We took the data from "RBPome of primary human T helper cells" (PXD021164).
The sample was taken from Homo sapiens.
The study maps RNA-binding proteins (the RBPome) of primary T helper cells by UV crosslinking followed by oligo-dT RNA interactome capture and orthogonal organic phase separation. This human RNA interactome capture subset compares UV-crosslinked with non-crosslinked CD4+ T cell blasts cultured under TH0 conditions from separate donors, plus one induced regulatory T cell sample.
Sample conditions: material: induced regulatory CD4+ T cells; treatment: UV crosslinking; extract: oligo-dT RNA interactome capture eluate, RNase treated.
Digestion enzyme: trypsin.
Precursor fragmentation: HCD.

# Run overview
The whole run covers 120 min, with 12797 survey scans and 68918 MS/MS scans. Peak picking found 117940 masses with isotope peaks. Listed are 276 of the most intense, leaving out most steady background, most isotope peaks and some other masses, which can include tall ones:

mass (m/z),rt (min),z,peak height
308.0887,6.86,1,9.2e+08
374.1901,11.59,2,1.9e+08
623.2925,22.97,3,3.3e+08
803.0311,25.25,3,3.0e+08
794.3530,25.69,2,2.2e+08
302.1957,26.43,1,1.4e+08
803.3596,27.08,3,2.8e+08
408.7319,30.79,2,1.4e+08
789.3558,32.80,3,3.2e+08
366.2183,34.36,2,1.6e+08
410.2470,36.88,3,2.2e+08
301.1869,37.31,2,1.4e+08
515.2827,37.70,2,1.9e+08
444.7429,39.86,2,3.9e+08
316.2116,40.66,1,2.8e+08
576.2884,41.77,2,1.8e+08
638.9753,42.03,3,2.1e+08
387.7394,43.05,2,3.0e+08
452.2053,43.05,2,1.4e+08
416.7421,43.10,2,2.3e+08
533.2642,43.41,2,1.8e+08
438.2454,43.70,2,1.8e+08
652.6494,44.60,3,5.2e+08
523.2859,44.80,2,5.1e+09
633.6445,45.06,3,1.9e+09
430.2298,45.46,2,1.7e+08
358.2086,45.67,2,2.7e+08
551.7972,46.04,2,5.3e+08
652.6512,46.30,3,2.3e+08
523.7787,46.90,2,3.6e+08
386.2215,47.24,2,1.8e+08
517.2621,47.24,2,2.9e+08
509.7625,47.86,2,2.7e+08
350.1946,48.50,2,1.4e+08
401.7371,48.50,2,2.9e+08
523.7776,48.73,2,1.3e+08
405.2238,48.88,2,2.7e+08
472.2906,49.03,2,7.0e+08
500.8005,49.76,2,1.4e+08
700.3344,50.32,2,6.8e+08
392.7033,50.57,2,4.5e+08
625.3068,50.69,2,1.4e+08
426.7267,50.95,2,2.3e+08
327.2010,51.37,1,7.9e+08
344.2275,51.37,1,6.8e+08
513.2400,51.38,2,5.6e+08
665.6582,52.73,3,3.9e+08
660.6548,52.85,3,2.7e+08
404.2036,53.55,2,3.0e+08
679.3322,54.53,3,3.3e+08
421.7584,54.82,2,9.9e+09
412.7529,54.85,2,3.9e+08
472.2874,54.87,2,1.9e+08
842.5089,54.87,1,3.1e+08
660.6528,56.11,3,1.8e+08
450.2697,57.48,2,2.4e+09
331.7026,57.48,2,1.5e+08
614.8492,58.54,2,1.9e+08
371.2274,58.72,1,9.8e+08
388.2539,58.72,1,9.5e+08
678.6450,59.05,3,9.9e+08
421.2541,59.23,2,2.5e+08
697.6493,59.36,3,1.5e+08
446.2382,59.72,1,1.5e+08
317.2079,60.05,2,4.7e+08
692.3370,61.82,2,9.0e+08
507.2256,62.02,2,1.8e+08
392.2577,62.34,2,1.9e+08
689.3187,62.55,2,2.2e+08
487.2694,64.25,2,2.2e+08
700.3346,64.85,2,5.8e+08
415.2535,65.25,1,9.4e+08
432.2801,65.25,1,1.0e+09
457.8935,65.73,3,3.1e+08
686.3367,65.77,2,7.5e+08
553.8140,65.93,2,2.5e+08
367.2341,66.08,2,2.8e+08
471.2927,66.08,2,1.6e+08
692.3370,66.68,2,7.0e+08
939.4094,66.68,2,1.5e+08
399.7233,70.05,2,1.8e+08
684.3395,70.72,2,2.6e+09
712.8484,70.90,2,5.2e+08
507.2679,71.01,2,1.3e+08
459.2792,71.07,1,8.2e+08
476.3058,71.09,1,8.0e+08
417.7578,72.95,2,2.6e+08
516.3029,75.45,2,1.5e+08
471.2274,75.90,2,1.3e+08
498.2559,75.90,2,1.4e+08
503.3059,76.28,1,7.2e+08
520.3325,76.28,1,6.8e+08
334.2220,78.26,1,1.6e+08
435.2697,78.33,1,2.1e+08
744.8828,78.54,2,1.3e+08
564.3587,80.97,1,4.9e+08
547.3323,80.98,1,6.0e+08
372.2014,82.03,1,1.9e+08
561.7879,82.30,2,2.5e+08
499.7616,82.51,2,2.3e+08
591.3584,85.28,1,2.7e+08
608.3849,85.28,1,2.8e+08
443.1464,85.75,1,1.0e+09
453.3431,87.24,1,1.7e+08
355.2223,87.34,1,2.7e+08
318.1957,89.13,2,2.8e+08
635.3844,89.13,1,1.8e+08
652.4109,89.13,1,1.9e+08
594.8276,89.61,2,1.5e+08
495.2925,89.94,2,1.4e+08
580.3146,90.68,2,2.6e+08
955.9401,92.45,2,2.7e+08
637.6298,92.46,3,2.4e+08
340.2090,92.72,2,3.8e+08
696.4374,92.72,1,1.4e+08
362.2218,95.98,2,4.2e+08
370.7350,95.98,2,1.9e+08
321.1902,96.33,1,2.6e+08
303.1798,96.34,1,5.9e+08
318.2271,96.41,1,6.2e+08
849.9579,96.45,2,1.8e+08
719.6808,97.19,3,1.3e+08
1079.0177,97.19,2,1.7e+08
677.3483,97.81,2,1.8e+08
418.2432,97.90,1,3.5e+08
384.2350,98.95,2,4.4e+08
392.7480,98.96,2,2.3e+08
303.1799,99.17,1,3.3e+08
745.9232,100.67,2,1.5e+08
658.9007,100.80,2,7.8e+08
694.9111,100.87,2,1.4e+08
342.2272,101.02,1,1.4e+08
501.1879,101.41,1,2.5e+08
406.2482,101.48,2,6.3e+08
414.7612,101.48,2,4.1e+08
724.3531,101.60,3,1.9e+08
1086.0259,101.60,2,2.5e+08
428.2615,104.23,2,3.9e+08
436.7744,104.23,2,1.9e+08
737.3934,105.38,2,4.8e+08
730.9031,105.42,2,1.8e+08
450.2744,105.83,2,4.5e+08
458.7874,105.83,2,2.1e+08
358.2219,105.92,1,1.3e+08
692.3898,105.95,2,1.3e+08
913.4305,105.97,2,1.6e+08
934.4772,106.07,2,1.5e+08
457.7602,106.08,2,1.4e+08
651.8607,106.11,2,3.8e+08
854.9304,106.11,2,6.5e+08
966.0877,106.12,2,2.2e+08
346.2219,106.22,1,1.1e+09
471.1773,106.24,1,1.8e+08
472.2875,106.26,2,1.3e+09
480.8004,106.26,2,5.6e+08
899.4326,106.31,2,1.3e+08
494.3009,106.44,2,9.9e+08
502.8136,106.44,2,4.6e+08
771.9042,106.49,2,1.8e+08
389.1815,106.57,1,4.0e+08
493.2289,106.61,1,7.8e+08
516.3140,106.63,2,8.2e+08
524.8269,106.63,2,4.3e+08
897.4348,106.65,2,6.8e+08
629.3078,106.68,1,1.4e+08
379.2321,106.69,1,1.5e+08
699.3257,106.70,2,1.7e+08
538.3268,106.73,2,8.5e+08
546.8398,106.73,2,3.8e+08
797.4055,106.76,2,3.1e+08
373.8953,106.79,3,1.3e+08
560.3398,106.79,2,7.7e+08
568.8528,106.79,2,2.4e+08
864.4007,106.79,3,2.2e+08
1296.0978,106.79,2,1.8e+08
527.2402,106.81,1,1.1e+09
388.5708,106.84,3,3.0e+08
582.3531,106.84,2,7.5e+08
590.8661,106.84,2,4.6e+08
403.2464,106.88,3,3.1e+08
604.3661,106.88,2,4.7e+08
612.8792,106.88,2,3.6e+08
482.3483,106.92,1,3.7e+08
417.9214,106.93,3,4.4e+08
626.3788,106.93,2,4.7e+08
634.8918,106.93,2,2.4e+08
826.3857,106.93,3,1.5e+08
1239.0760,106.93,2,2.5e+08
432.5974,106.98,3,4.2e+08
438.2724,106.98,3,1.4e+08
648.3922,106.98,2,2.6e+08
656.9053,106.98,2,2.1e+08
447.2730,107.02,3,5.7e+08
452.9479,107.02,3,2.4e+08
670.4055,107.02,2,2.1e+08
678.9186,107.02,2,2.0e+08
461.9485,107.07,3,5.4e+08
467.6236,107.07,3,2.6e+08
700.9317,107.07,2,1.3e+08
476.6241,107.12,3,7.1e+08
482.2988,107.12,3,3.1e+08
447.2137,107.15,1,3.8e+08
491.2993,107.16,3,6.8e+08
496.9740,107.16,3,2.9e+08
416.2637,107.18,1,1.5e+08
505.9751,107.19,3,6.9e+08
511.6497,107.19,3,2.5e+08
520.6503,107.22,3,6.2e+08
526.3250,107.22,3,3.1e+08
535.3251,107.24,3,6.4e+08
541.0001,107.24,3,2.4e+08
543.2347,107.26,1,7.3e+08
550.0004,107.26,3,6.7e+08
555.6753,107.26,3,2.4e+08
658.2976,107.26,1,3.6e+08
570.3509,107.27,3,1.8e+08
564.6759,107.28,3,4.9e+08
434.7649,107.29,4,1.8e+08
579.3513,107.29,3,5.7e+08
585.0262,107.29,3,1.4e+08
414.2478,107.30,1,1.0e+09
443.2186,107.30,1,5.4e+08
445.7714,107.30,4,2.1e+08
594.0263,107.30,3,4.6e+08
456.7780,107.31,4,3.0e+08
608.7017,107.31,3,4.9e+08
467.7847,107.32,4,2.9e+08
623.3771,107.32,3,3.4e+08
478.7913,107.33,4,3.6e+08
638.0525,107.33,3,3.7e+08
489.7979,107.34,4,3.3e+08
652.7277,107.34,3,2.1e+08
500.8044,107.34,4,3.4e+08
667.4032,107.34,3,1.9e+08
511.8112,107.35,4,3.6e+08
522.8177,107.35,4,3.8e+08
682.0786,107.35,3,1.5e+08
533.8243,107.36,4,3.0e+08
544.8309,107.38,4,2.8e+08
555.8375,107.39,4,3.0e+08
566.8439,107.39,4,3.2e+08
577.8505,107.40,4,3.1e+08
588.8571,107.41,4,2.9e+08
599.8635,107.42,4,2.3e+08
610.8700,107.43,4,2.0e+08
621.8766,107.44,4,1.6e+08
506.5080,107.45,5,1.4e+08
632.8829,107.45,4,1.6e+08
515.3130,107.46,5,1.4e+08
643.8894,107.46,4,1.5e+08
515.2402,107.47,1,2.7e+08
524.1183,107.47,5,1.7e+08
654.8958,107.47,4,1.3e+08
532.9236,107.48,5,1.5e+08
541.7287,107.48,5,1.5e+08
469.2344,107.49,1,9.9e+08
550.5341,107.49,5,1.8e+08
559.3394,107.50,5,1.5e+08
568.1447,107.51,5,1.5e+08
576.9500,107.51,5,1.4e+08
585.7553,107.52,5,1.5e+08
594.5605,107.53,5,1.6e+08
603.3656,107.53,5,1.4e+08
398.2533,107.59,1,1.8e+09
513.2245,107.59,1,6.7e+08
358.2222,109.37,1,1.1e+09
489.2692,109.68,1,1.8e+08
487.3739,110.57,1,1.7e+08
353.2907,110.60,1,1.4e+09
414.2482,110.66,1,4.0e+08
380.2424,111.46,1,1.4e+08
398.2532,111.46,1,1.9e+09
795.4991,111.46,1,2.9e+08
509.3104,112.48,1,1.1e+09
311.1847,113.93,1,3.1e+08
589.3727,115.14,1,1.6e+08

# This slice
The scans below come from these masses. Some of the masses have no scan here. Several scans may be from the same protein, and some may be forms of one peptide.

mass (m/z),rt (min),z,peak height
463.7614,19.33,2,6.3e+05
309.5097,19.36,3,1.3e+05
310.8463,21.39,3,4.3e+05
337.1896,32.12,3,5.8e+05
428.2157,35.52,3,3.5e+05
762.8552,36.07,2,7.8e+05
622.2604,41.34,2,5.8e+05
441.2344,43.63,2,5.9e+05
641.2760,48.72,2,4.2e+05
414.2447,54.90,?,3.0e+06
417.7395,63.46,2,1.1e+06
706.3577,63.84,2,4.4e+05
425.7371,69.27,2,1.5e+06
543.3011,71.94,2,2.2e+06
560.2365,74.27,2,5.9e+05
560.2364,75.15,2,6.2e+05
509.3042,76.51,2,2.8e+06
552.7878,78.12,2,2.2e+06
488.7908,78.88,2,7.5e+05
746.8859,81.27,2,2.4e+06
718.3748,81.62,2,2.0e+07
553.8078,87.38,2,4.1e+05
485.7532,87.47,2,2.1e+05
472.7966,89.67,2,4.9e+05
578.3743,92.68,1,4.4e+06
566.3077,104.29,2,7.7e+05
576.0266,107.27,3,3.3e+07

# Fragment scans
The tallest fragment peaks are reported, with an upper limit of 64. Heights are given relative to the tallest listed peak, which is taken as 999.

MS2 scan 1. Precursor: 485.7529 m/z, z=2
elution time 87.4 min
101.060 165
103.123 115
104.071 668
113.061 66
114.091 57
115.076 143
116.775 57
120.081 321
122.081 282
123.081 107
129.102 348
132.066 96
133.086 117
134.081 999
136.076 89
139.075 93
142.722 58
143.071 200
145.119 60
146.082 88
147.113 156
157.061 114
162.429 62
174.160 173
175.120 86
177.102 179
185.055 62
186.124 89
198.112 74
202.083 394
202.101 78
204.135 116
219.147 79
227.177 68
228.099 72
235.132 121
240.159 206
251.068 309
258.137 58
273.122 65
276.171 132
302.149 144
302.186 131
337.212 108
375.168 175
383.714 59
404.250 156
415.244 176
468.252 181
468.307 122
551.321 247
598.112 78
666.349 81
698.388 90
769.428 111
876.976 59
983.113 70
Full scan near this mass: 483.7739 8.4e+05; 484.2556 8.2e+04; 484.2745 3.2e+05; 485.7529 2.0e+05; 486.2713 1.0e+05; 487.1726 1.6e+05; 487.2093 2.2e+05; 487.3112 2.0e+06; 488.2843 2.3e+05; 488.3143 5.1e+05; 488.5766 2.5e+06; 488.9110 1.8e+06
Peptide matches:
- SNAFFSLGK: 99%
Source protein: TPR and ankyrin repeat-containing protein 1 (TRANK1, O15050)
Fragment matches: 120.081 is immonium F; 129.102 is y1-H2O; 147.113 is y1; 185.055 is b2-NH3; 186.124 is y2-H2O; 202.083 is b2; 204.135 is y2; 273.122 is b3; 404.250 is y4; 551.321 is y5; 698.388 is y6; 769.428 is y7

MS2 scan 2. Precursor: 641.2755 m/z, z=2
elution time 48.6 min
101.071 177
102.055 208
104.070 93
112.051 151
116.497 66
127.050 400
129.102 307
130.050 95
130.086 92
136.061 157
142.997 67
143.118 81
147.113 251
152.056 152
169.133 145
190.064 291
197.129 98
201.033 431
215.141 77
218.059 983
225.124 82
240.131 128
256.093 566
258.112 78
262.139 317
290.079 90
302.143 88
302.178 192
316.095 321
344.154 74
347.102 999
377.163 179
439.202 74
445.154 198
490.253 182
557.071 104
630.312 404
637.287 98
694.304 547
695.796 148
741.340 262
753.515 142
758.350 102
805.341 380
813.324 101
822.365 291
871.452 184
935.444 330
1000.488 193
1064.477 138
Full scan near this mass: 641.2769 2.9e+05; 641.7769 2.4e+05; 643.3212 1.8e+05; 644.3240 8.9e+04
Peptide matches:
- GC[+57.0215]EIQGM[+15.9949]LDDK: 99%
Source protein: RNA helicase aquarius (AQR, O60306)
Fragment matches: 101.071 is immonium Q; 102.055 is immonium E; 129.102 is y1-H2O; 130.086 is y1-NH3; 147.113 is y1; 190.064 is a2; 218.059 is b2; 262.139 is y2; 290.079 is internal C[+57.0215]E; 347.102 is b3; 377.163 is y3; 490.253 is y4; 630.312 is y6-CH4SO; 637.287 is y5; 694.304 is y6; 805.341 is y7-NH3; 822.365 is y7; 871.452 is y8-CH4SO; 935.444 is y8; 1000.488 is y9-CH4SO; 1064.477 is y9

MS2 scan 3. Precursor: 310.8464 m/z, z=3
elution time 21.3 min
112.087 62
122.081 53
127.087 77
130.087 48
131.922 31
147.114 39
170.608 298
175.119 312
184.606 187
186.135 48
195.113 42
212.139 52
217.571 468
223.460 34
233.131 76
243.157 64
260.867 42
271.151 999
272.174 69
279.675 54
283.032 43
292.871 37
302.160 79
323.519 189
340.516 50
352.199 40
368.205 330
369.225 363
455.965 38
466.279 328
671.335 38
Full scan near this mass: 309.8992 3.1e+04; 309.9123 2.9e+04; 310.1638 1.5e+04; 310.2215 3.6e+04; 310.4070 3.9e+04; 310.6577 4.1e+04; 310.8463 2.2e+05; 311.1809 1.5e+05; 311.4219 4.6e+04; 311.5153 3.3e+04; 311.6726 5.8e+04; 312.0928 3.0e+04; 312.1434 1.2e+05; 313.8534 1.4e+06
Peptide matches:
- [+57.0215]-RGPPPPPR: 70%
Source protein: RNA-binding motif protein, X chromosome (RBMX, P38159) (or a close relative), if the peptide is right
Fragment matches: 112.087 is immonium R-NH3; 175.119 is y1; 184.606 is b3^2; 186.135 is a1; 195.113 is internal PP; 233.131 is b4^2; 243.157 is a2; 271.151 is b2; 272.174 is y2; 352.199 is y3-NH3; 368.205 is b3; 369.225 is y3; 466.279 is y4

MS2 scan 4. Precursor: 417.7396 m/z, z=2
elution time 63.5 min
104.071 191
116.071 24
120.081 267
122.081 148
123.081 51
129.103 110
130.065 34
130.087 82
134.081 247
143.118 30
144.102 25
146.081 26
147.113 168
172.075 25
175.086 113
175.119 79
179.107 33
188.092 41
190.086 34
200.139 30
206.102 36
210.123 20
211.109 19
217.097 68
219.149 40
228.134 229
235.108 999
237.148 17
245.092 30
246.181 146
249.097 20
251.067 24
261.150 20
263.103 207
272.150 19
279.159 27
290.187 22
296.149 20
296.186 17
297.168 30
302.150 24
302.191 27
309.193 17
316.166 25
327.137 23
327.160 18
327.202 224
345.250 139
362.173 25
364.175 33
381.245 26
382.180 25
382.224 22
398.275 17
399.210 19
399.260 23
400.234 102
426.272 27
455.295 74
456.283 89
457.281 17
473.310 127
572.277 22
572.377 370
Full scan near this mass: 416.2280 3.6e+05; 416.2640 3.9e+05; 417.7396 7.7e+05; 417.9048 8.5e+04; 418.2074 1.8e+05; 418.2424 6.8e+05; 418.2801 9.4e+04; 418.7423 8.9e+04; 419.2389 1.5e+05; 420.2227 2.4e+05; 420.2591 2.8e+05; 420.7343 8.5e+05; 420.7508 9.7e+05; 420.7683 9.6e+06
Peptide matches:
- DFVQVVK: 95%
Source protein: TPR and ankyrin repeat-containing protein 1 (TRANK1, O15050)
Fragment matches: 120.081 is immonium F; 129.103 is y1-H2O; 130.087 is y1-NH3; 147.113 is y1; 200.139 is internal VQ-CO; 228.134 is internal VQ; 235.108 is a2; 245.092 is b2-H2O; 246.181 is y2; 263.103 is b2; 327.202 is internal VQV; 345.250 is y3; 362.173 is b3; 426.272 is internal VQVV; 455.295 is y4-H2O; 456.283 is y4-NH3; 473.310 is y4; 572.277 is b5-NH3; 572.377 is y5

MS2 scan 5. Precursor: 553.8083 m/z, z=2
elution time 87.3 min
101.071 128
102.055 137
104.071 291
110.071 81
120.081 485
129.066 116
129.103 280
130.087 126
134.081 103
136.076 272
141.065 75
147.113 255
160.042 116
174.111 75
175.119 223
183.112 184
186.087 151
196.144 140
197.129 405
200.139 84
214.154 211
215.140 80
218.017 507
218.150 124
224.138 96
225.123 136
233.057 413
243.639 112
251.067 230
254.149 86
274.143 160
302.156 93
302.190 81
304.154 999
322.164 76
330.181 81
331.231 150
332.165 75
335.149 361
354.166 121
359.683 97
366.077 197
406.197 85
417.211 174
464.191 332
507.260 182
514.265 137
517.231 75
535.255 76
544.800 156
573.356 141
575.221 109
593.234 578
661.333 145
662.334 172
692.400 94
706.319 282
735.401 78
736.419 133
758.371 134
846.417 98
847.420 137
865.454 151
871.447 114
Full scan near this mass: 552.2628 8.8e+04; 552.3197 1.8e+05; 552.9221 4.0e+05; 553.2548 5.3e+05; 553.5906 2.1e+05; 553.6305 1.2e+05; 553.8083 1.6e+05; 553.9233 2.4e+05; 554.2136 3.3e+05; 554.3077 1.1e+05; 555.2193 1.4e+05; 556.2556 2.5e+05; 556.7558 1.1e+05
Peptide matches:
- QLEYLELAK: 99%
Source protein: TPR and ankyrin repeat-containing protein 1 (TRANK1, O15050)
Fragment matches: 101.071 is a1; 102.055 is immonium E; 129.103 is y1-H2O; 130.087 is y1-NH3; 136.076 is immonium Y; 147.113 is y1; 200.139 is y2-H2O; 214.154 is a2; 218.150 is y2; 224.138 is b2-H2O; 225.123 is b2-NH3; 331.231 is y3; 354.166 is b3-NH3; 406.197 is internal LEY; 517.231 is b4-NH3; 544.800 is precursor-H2O^2; 573.356 is y5; 736.419 is y6; 758.371 is b6-H2O; 865.454 is y7; 871.447 is b7-H2O

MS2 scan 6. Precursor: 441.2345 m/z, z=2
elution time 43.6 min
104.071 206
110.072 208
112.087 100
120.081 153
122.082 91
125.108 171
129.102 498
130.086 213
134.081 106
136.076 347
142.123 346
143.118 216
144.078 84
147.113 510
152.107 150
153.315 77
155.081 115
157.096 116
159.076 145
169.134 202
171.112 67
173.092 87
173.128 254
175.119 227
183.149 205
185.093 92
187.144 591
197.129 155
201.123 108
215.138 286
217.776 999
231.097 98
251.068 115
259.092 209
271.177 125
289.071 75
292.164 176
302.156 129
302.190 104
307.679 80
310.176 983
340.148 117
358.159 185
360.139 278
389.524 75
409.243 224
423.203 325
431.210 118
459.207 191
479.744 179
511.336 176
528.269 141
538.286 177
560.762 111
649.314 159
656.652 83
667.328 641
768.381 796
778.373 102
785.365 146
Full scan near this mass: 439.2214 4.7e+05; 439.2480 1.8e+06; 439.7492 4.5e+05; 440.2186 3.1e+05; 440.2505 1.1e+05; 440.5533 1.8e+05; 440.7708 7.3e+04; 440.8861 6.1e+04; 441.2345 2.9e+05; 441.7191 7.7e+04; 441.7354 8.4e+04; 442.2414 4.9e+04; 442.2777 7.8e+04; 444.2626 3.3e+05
Peptide matches:
- LTEEVYK: 99%
Source protein: TPR and ankyrin repeat-containing protein 1 (TRANK1, O15050)
Fragment matches: 129.102 is y1-H2O; 130.086 is y1-NH3; 136.076 is immonium Y; 147.113 is y1; 187.144 is a2; 197.129 is b2-H2O; 215.138 is b2; 292.164 is y2-H2O; 310.176 is y2; 340.148 is internal EEV-H2O; 358.159 is internal EEV; 360.139 is internal TEE; 409.243 is y3; 459.207 is internal TEEV; 538.286 is y4; 649.314 is y5-H2O; 667.328 is y5; 768.381 is y6

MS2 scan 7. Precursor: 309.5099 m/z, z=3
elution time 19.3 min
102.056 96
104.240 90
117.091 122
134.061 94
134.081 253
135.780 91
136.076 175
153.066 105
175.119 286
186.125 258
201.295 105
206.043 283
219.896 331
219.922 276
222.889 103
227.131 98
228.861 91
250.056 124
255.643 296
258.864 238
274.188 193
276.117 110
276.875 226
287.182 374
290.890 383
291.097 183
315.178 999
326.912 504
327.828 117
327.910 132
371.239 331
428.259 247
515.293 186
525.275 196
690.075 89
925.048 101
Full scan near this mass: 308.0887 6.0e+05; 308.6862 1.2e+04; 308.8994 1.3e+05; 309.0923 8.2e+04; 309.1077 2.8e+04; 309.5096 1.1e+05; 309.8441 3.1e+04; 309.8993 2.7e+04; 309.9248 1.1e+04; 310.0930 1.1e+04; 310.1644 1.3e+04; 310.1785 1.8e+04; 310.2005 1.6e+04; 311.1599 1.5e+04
Peptide matches:
- RSAPSGPVR: 99%
Source protein: RNA-binding motif protein, X chromosome (RBMX, P38159)
Fragment matches: 175.119 is y1; 186.125 is y3^2; 274.188 is y2; 287.182 is a3; 315.178 is b3; 371.239 is y3; 428.259 is y4; 515.293 is y5

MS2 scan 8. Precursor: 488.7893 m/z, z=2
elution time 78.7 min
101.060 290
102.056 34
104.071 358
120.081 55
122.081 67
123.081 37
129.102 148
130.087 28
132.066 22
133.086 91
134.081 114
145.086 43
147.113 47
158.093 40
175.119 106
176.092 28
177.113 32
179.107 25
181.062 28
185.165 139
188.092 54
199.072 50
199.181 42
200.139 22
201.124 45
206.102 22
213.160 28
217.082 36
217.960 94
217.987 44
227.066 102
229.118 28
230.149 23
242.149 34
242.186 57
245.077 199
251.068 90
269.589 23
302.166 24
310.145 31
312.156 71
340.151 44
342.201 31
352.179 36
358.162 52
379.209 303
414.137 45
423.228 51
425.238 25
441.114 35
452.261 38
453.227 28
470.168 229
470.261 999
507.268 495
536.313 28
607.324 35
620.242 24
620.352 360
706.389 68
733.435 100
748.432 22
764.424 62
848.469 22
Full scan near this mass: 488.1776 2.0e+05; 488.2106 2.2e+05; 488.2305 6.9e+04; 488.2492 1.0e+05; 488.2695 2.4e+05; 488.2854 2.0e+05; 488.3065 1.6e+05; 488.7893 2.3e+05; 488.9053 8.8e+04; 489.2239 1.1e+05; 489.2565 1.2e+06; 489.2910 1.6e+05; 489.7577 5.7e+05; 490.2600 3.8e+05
Peptide matches:
- IVEVLLM[+31.9898]K: 40%
Source protein: RNA-binding motif protein, X chromosome (RBMX, P38159) (or a close relative), if the peptide is right
Fragment matches: 102.056 is immonium E; 129.102 is y1-H2O; 130.087 is y1-NH3; 147.113 is y1; 185.165 is a2; 213.160 is b2; 310.145 is y2; 342.201 is b3; 423.228 is y3; 536.313 is y4; 764.424 is y6

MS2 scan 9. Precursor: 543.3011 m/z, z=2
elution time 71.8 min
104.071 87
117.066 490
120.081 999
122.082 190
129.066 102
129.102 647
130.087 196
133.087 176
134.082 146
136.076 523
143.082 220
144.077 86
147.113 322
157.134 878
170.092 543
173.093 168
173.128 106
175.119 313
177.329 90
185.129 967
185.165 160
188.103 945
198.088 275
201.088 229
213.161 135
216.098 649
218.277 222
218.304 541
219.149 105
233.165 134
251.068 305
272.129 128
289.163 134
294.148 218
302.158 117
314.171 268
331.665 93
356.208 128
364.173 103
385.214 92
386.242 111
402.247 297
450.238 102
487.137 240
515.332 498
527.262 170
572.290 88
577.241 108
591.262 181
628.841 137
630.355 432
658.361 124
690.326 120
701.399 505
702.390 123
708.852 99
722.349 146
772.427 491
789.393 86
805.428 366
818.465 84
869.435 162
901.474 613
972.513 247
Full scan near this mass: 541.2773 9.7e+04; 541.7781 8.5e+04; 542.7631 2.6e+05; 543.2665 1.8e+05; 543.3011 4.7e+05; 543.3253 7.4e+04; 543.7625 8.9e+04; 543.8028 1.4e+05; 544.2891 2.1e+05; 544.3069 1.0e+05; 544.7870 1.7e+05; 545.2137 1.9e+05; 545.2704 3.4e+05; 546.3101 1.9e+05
Peptide matches:
- LAEAADLLNR: 99%
Source protein: TPR and ankyrin repeat-containing protein 1 (TRANK1, O15050)
Fragment matches: 157.134 is a2; 175.119 is y1; 185.129 is b2; 289.163 is y2; 314.171 is b3; 385.214 is b4; 402.247 is y3; 515.332 is y4; 630.355 is y5; 701.399 is y6; 772.427 is y7; 901.474 is y8; 972.513 is y9

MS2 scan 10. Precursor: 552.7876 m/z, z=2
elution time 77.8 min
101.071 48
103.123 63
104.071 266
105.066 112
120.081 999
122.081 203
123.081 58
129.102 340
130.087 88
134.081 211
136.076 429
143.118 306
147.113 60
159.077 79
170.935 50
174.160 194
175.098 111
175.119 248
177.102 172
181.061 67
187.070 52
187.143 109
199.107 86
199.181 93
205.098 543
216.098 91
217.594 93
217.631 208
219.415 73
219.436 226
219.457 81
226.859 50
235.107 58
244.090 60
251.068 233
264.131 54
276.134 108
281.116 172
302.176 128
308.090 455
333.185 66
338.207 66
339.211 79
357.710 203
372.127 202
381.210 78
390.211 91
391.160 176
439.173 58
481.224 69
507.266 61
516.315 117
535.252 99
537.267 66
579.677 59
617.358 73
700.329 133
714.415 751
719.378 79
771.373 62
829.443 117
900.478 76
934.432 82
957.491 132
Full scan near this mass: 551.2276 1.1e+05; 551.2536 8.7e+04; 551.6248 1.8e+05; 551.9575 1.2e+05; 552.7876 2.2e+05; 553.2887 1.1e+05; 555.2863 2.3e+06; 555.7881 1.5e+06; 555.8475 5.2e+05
Peptide matches:
- FGADPTLLDR: 99%
Source protein: TPR and ankyrin repeat-containing protein 1 (TRANK1, O15050)
Fragment matches: 120.081 is immonium F; 175.119 is y1; 177.102 is a2; 205.098 is b2; 276.134 is b3; 357.710 is y6^2; 391.160 is b4; 516.315 is y4; 617.358 is y5; 714.415 is y6; 829.443 is y7; 900.478 is y8; 957.491 is y9

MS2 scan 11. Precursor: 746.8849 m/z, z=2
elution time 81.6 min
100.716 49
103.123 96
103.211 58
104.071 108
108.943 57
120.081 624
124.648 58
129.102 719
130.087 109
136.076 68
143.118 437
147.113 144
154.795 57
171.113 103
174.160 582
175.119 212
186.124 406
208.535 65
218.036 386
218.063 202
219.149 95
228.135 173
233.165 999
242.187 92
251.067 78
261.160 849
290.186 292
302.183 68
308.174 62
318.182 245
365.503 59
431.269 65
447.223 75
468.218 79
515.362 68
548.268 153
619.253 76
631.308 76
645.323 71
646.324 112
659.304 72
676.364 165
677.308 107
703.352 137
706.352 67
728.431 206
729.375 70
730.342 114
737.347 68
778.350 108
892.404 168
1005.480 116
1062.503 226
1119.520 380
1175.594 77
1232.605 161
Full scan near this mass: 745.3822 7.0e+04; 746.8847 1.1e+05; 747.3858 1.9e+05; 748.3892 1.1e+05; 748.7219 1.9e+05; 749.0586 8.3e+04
Peptide matches:
- LFIGGLNTETNE[+57.0215]K: 75%
Source protein: RNA-binding motif protein, X chromosome (RBMX, P38159) (or a close relative), if the peptide is right
Fragment matches: 120.081 is immonium F; 129.102 is y1-H2O; 130.087 is y1-NH3; 143.118 is internal IG-CO; 147.113 is y1; 171.113 is internal IG; 228.135 is internal LN; 233.165 is a2; 261.160 is b2; 318.182 is internal FIG; 431.269 is b4; 447.223 is y3; 548.268 is y4; 659.304 is y5-H2O; 677.308 is y5; 778.350 is y6; 892.404 is y7; 1005.480 is y8; 1062.503 is y9; 1119.520 is y10; 1232.605 is y11

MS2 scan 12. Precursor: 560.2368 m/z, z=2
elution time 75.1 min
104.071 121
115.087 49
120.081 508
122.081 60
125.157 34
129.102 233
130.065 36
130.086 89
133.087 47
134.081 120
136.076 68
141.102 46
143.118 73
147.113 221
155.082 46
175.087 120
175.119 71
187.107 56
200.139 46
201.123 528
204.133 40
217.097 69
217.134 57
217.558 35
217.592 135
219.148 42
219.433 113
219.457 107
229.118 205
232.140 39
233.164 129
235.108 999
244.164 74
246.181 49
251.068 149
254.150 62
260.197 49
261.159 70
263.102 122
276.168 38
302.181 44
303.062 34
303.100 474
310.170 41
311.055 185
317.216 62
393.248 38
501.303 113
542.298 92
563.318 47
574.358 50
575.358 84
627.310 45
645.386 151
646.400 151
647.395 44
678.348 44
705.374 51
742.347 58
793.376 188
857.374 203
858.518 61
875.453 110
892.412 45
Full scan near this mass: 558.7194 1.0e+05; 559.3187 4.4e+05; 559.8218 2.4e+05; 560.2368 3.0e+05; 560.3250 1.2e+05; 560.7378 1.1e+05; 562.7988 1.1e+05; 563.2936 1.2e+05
Peptide matches:
- DFDDSM[+15.9949]FVK: 99%
Source protein: TPR and ankyrin repeat-containing protein 1 (TRANK1, O15050)
Fragment matches: 120.081 is immonium F; 129.102 is y1-H2O; 130.086 is y1-NH3; 147.113 is y1; 235.108 is a2; 246.181 is y2; 263.102 is b2; 393.248 is y3; 563.318 is y5-CH4SO; 627.310 is y5; 678.348 is y6-CH4SO; 742.347 is y6; 793.376 is y7-CH4SO; 857.374 is y7

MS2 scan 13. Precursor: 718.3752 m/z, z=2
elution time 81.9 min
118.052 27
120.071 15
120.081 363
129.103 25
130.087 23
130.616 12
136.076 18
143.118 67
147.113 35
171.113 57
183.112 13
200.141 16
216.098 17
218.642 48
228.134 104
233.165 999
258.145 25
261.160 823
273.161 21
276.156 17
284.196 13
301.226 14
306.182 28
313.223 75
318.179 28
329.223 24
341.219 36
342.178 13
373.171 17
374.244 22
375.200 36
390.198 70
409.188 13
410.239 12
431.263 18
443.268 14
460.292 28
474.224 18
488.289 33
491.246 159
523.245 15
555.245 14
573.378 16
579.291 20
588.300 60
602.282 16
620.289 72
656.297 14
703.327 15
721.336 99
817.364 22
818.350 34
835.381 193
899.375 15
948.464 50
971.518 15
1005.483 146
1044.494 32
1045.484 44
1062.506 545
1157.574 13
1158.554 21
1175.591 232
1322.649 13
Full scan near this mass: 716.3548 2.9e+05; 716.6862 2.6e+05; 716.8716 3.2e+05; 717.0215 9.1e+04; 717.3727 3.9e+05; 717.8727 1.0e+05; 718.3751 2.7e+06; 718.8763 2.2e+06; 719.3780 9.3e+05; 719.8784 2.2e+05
Peptide matches:
- LFIGGLNTETNEK: 99%
Source protein: RNA-binding motif protein, X chromosome (RBMX, P38159) (or a close relative)
Fragment matches: 120.081 is immonium F; 129.103 is y1-H2O; 130.087 is y1-NH3; 143.118 is internal IG-CO; 147.113 is y1; 171.113 is internal IG; 200.141 is internal LN-CO; 216.098 is internal NT; 228.134 is internal LN; 233.165 is a2; 258.145 is y2-H2O; 261.160 is b2; 276.156 is y2; 318.179 is internal FIG; 341.219 is internal IGGL; 342.178 is internal GGLN; 373.171 is y3-NH3; 374.244 is b3; 375.200 is internal FIGG; 390.198 is y3; 409.188 is y7-H2O^2; 431.263 is b4; 460.292 is a5; 474.224 is y4-NH3; 488.289 is b5; 491.246 is y4; 523.245 is y10-NH3^2; 579.291 is y11-H2O^2; 588.300 is y11^2; 602.282 is y5-H2O; 620.289 is y5; 703.327 is y6-H2O; 721.336 is y6; 817.364 is y7-H2O; 818.350 is y7-NH3; 835.381 is y7; 948.464 is y8; 1005.483 is y9; 1044.494 is y10-H2O; 1045.484 is y10-NH3; 1062.506 is y10; 1157.574 is y11-H2O; 1158.554 is y11-NH3; 1175.591 is y11; 1322.649 is y12

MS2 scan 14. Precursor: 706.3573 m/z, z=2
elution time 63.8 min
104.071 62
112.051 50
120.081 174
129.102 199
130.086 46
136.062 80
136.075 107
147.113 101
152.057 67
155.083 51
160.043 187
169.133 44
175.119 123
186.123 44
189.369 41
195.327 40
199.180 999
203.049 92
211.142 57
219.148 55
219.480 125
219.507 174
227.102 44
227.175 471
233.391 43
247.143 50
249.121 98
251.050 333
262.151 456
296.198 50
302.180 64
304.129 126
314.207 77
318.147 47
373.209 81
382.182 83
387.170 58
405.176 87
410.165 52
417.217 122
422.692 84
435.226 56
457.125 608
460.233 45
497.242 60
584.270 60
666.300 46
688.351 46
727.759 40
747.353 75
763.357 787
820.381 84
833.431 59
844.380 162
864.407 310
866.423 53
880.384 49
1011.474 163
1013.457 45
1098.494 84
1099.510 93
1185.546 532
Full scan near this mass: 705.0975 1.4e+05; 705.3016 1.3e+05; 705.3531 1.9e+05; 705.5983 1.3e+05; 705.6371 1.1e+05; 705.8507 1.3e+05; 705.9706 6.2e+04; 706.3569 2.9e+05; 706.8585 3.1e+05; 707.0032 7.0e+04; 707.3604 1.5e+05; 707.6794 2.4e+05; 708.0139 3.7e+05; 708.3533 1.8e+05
Peptide matches:
- IISSFTPTSTDSR: 99%
Source protein: TPR and ankyrin repeat-containing protein 1 (TRANK1, O15050)
Fragment matches: 120.081 is immonium F; 175.119 is y1; 199.180 is a2; 227.175 is b2; 249.121 is internal FT; 262.151 is y2; 296.198 is b3-H2O; 314.207 is b3; 382.182 is y7^2; 435.226 is internal ISSF; 584.270 is y11-H2O^2; 666.300 is y6; 763.357 is y7; 864.407 is y8; 1011.474 is y9; 1185.546 is y11

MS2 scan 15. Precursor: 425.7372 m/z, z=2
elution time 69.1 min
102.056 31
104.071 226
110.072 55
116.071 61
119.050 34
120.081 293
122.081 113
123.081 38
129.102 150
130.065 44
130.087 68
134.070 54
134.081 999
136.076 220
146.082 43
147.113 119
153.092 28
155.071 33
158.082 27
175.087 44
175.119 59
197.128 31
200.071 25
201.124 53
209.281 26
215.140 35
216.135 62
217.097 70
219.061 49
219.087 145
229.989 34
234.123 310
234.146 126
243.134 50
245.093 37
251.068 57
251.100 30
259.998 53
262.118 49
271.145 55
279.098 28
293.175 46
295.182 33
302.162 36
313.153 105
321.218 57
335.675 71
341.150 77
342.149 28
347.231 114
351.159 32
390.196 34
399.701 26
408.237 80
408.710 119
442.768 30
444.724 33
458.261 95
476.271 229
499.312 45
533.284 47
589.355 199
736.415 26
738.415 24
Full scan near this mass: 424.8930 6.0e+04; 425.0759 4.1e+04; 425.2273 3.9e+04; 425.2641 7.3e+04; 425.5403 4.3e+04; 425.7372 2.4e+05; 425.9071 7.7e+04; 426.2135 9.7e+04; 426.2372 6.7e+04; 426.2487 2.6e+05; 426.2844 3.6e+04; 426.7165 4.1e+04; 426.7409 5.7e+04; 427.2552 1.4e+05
Peptide matches:
- NFIELSK: 99%
Source protein: TPR and ankyrin repeat-containing protein 1 (TRANK1, O15050)
Fragment matches: 102.056 is immonium E; 120.081 is immonium F; 129.102 is y1-H2O; 130.087 is y1-NH3; 147.113 is y1; 216.135 is y2-H2O; 234.123 is a2; 234.146 is y2; 245.093 is b2-NH3; 262.118 is b2; 295.182 is y5^2; 347.231 is y3; 458.261 is y4-H2O; 476.271 is y4; 589.355 is y5

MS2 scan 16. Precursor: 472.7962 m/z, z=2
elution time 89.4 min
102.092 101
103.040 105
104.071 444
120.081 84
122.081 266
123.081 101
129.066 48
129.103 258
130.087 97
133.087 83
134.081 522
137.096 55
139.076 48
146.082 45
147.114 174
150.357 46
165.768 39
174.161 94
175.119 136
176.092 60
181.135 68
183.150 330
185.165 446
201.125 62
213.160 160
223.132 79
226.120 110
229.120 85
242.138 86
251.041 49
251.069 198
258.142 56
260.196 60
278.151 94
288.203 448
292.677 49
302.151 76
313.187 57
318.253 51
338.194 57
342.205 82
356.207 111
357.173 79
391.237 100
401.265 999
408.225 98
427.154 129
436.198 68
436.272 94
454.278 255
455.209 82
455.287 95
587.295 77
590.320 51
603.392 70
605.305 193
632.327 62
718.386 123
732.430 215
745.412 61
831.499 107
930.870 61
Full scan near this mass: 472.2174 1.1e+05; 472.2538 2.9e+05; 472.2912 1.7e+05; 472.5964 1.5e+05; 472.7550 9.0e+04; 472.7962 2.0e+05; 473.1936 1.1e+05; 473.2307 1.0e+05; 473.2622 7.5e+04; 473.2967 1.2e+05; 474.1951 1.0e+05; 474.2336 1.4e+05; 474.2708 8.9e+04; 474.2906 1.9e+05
Peptide matches:
- IVEVLLMK: 99%
Source protein: RNA-binding motif protein, X chromosome (RBMX, P38159) (or a close relative)
Fragment matches: 129.103 is y1-H2O; 130.087 is y1-NH3; 147.114 is y1; 185.165 is a2; 213.160 is b2; 278.151 is y2; 342.205 is b3; 391.237 is y3; 603.392 is y5; 732.430 is y6; 831.499 is y7

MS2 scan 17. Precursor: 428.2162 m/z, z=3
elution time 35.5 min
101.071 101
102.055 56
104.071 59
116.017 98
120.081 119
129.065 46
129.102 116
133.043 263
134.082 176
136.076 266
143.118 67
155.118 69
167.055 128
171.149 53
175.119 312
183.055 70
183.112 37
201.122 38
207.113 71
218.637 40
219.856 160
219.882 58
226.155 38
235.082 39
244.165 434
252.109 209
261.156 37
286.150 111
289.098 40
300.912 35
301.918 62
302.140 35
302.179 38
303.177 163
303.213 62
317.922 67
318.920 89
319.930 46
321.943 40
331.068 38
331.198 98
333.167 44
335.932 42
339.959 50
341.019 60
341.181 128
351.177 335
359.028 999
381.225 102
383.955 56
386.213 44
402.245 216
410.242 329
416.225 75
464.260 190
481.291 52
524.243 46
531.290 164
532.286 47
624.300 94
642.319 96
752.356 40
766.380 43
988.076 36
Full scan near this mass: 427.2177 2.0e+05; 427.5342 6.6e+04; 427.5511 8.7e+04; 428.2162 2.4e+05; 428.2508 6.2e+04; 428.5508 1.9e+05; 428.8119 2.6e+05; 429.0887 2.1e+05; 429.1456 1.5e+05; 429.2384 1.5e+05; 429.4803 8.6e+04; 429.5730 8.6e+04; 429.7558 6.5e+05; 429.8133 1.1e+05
Peptide matches:
- NHVLC[+57.0215]QEVQR: 99%
Source protein: TPR and ankyrin repeat-containing protein 1 (TRANK1, O15050)
Fragment matches: 101.071 is immonium Q; 102.055 is immonium E; 133.043 is immonium C(cam); 175.119 is y1; 235.082 is b2-NH3; 252.109 is b2; 286.150 is y2-NH3; 303.177 is y2; 333.167 is b3-H2O; 351.177 is b3; 402.245 is y3; 464.260 is b4; 531.290 is y4; 624.300 is b5; 642.319 is y5-NH3; 752.356 is b6

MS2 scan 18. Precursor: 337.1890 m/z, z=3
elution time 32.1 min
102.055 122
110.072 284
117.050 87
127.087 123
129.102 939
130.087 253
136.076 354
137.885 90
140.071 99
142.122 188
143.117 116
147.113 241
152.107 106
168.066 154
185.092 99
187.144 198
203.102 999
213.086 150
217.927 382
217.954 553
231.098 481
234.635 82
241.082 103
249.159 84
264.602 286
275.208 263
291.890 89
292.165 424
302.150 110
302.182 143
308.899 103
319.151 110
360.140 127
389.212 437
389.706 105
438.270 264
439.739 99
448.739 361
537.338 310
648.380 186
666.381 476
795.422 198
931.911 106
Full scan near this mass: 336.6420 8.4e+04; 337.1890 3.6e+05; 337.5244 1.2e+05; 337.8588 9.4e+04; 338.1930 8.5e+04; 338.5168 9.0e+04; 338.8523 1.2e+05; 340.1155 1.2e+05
Compared with scan 6, the neutral mass is about 128.09 Da heavier. Shared peaks include that scan's y1. Shifted by that mass: scan 6's y2 to 438.270 (y3 here), y3 to 537.338 (y4 here), y4 to 666.381 (y5 here), y5 to 795.422 (y6 here).
Peptide matches:
- LTEEVYKK: 99%
Source protein: TPR and ankyrin repeat-containing protein 1 (TRANK1, O15050)
Fragment matches: 102.055 is immonium E; 129.102 is y1-H2O; 130.087 is y1-NH3; 136.076 is immonium Y; 147.113 is y1; 187.144 is a2; 275.208 is y2; 360.140 is internal TEE; 389.212 is y6-H2O^2; 389.706 is y6-NH3^2; 438.270 is y3; 448.739 is y7^2; 537.338 is y4; 666.381 is y5; 795.422 is y6

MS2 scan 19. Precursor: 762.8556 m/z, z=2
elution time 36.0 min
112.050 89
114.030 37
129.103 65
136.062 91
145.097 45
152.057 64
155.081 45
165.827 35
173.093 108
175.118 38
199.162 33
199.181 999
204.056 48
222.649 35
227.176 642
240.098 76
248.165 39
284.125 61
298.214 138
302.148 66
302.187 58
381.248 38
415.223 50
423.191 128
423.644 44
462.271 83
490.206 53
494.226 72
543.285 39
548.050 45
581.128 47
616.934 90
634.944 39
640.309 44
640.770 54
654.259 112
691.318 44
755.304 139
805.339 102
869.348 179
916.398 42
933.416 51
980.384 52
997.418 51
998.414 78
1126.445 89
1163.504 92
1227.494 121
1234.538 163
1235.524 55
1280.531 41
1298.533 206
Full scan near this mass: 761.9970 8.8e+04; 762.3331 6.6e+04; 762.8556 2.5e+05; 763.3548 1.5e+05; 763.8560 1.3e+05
Peptide matches:
- IIATEQNTC[+57.0215]AM[+15.9949]EK: 99%
Source protein: TPR and ankyrin repeat-containing protein 1 (TRANK1, O15050)
Fragment matches: 129.103 is y1-H2O; 145.097 is internal AT-CO; 155.081 is internal AT-H2O; 173.093 is internal AT; 199.181 is a2; 227.176 is b2; 298.214 is b3; 381.248 is b4-H2O; 423.191 is y3; 490.206 is y8-H2O^2; 494.226 is y4; 640.770 is y11-H2O^2; 654.259 is y5; 755.304 is y6; 869.348 is y7; 980.384 is y8-NH3; 997.418 is y8; 1126.445 is y9; 1163.504 is y10-CH4SO; 1227.494 is y10; 1234.538 is y11-CH4SO; 1280.531 is y11-H2O; 1298.533 is y11

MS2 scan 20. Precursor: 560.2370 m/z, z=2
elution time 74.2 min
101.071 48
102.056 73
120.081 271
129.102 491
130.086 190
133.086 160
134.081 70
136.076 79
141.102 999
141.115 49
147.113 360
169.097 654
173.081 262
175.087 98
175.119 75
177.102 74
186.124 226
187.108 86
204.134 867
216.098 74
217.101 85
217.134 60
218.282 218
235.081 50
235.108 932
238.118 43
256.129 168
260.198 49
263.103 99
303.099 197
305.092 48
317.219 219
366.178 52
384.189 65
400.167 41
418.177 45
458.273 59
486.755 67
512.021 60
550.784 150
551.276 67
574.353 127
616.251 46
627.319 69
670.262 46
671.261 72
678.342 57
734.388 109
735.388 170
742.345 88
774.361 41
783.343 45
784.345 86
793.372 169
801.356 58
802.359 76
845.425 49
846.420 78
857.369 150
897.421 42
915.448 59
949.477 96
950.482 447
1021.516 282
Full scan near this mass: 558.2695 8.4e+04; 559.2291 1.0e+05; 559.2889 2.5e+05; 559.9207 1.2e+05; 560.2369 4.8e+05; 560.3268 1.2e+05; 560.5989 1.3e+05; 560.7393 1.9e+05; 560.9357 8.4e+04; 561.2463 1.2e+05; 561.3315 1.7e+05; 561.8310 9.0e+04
Same precursor as scan 12. Recurring here: that scan's b2, y1, y5, y6 and y7.
Peptide matches:
- DFDDSM[+15.9949]FVK: 99%
Source protein: TPR and ankyrin repeat-containing protein 1 (TRANK1, O15050)
Fragment matches: 120.081 is immonium F; 129.102 is y1-H2O; 130.086 is y1-NH3; 147.113 is y1; 235.108 is a2; 263.103 is b2; 627.319 is y5; 678.342 is y6-CH4SO; 742.345 is y6; 793.372 is y7-CH4SO; 857.369 is y7

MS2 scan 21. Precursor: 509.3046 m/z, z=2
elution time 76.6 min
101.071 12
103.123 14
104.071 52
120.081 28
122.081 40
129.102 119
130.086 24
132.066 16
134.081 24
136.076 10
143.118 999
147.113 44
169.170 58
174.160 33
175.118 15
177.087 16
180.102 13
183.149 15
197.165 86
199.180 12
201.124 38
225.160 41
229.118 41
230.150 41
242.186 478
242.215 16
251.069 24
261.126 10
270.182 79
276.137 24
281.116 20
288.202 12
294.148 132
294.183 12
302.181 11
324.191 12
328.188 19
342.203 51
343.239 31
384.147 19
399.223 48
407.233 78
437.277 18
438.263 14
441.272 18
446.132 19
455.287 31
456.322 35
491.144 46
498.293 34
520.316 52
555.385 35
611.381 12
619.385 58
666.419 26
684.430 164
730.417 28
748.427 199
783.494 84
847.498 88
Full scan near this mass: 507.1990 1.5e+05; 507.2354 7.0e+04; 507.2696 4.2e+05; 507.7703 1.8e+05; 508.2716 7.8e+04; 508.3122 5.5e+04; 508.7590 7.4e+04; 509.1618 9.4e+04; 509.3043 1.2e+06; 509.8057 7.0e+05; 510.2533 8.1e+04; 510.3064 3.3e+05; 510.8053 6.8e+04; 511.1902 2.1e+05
Peptide matches:
- [+57.0215]-IVEVLLM[+15.9949]K: 90%
Source protein: RNA-binding motif protein, X chromosome (RBMX, P38159) (or a close relative)
Fragment matches: 129.102 is y1-H2O; 130.086 is y1-NH3; 143.118 is a1; 147.113 is y1; 201.124 is internal VE-CO; 229.118 is internal VE; 230.150 is y2-CH4SO; 242.186 is a2; 261.126 is internal LM[+15.9949]; 270.182 is b2; 276.137 is y2-H2O; 294.148 is y2; 324.191 is internal EVL-H2O; 328.188 is internal VEV; 342.203 is internal EVL; 399.223 is b3; 407.233 is y3; 441.272 is internal VEVL; 455.287 is internal EVLL; 498.293 is b4; 520.316 is y4; 555.385 is y5-CH4SO; 611.381 is b5; 619.385 is y5; 684.430 is y6-CH4SO; 730.417 is y6-H2O; 748.427 is y6; 783.494 is y7-CH4SO; 847.498 is y7

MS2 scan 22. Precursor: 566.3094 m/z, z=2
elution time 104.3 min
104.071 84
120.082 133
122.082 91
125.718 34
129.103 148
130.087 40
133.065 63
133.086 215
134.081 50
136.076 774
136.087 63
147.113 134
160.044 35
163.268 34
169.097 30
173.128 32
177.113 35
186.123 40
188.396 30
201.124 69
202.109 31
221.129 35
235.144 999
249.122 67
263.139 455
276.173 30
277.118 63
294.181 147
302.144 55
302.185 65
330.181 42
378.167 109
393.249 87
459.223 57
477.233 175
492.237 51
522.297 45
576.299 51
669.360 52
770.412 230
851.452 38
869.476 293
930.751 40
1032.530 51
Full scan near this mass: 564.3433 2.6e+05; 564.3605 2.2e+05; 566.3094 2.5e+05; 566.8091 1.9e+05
Peptide matches:
- VYVTFEVFK: 99%
Source protein: TPR and ankyrin repeat-containing protein 1 (TRANK1, O15050)
Fragment matches: 120.082 is immonium F; 129.103 is y1-H2O; 130.087 is y1-NH3; 136.076 is immonium Y; 147.113 is y1; 173.128 is internal VT-CO; 201.124 is internal VT; 221.129 is internal TF-CO; 235.144 is a2; 249.122 is internal TF; 263.139 is b2; 276.173 is y2-H2O; 277.118 is internal FE; 294.181 is y2; 378.167 is internal TFE; 393.249 is y3; 477.233 is internal VTFE; 522.297 is y4; 669.360 is y5; 770.412 is y6; 869.476 is y7

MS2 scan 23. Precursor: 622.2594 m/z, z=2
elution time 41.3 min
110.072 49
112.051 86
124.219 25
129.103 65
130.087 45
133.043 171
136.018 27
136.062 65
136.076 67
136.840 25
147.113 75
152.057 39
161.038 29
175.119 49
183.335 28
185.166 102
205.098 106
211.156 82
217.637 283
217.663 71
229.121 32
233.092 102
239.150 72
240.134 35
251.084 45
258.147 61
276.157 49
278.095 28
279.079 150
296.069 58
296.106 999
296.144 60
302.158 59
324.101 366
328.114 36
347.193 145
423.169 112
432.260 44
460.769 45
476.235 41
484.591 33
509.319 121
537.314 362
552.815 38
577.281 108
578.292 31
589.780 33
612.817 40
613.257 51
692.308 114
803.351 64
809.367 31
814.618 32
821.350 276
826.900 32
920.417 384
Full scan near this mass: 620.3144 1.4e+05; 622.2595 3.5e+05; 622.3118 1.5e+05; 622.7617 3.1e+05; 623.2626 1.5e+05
Peptide matches:
- C[+57.0215]YVEDTEAEK: 99%
Source protein: TPR and ankyrin repeat-containing protein 1 (TRANK1, O15050)
Fragment matches: 129.103 is y1-H2O; 130.087 is y1-NH3; 133.043 is a1; 136.076 is immonium Y; 147.113 is y1; 258.147 is y2-H2O; 276.157 is y2; 296.106 is a2; 324.101 is b2; 347.193 is y3; 423.169 is b3; 476.235 is y4; 577.281 is y5; 613.257 is precursor-H2O^2; 692.308 is y6; 803.351 is y7-H2O; 821.350 is y7; 920.417 is y8

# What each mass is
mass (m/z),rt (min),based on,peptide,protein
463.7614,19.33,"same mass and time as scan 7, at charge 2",RSAPSGPVR,RBMX
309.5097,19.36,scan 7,RSAPSGPVR,RBMX
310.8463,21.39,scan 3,[+57.0215]-RGPPPPPR (uncertain),"RBMX (or a close relative), if the peptide is right"
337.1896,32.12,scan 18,LTEEVYKK,TRANK1
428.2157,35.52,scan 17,NHVLC[+57.0215]QEVQR,TRANK1
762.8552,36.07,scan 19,IIATEQNTC[+57.0215]AM[+15.9949]EK,TRANK1
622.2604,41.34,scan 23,C[+57.0215]YVEDTEAEK,TRANK1
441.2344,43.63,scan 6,LTEEVYK,TRANK1
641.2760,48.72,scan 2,GC[+57.0215]EIQGM[+15.9949]LDDK,AQR
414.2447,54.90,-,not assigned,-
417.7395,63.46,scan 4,DFVQVVK,TRANK1
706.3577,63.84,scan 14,IISSFTPTSTDSR,TRANK1
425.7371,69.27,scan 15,NFIELSK,TRANK1
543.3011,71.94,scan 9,LAEAADLLNR,TRANK1
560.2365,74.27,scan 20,DFDDSM[+15.9949]FVK,TRANK1
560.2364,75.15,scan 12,DFDDSM[+15.9949]FVK,TRANK1
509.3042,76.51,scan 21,[+57.0215]-IVEVLLM[+15.9949]K,RBMX (or a close relative)
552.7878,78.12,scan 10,FGADPTLLDR,TRANK1
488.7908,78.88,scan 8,IVEVLLM[+31.9898]K (only a guess),"RBMX (or a close relative), if the peptide is right"
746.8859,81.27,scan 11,LFIGGLNTETNE[+57.0215]K (uncertain),"RBMX (or a close relative), if the peptide is right"
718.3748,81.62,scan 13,LFIGGLNTETNEK,RBMX (or a close relative)
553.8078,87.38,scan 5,QLEYLELAK,TRANK1
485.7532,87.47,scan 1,SNAFFSLGK,TRANK1
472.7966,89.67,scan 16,IVEVLLMK,RBMX (or a close relative)
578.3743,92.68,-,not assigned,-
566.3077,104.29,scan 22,VYVTFEVFK,TRANK1
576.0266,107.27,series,"likely a PEG-type polymer or detergent, in a series with steps of C2H4O",-

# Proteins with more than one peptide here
- Scans 1, 4, 5, 6, 9, 10, 12, 14, 15, 17, 18, 19, 20, 22 and 23: 14 peptides of TPR and ankyrin repeat-containing protein 1 (TRANK1, O15050). These scans cover residues 22-30, 270-279, 874-886, 951-960, 1154-1170, 1275-1283, 1324-1331, 1592-1604, 1675-1681, 1687-1695, 1754-1762 and 1905-1914 of its 2925 residues.
- Scans 7, 13, 16 and 21: 3 peptides of RNA-binding motif protein, X chromosome (RBMX, P38159). These scans cover residues 10-22, 34-41 and 164-172 of its 391 residues. 2 of the peptides could also come from a close relative. Scans 3, 8 and 11 may belong here too.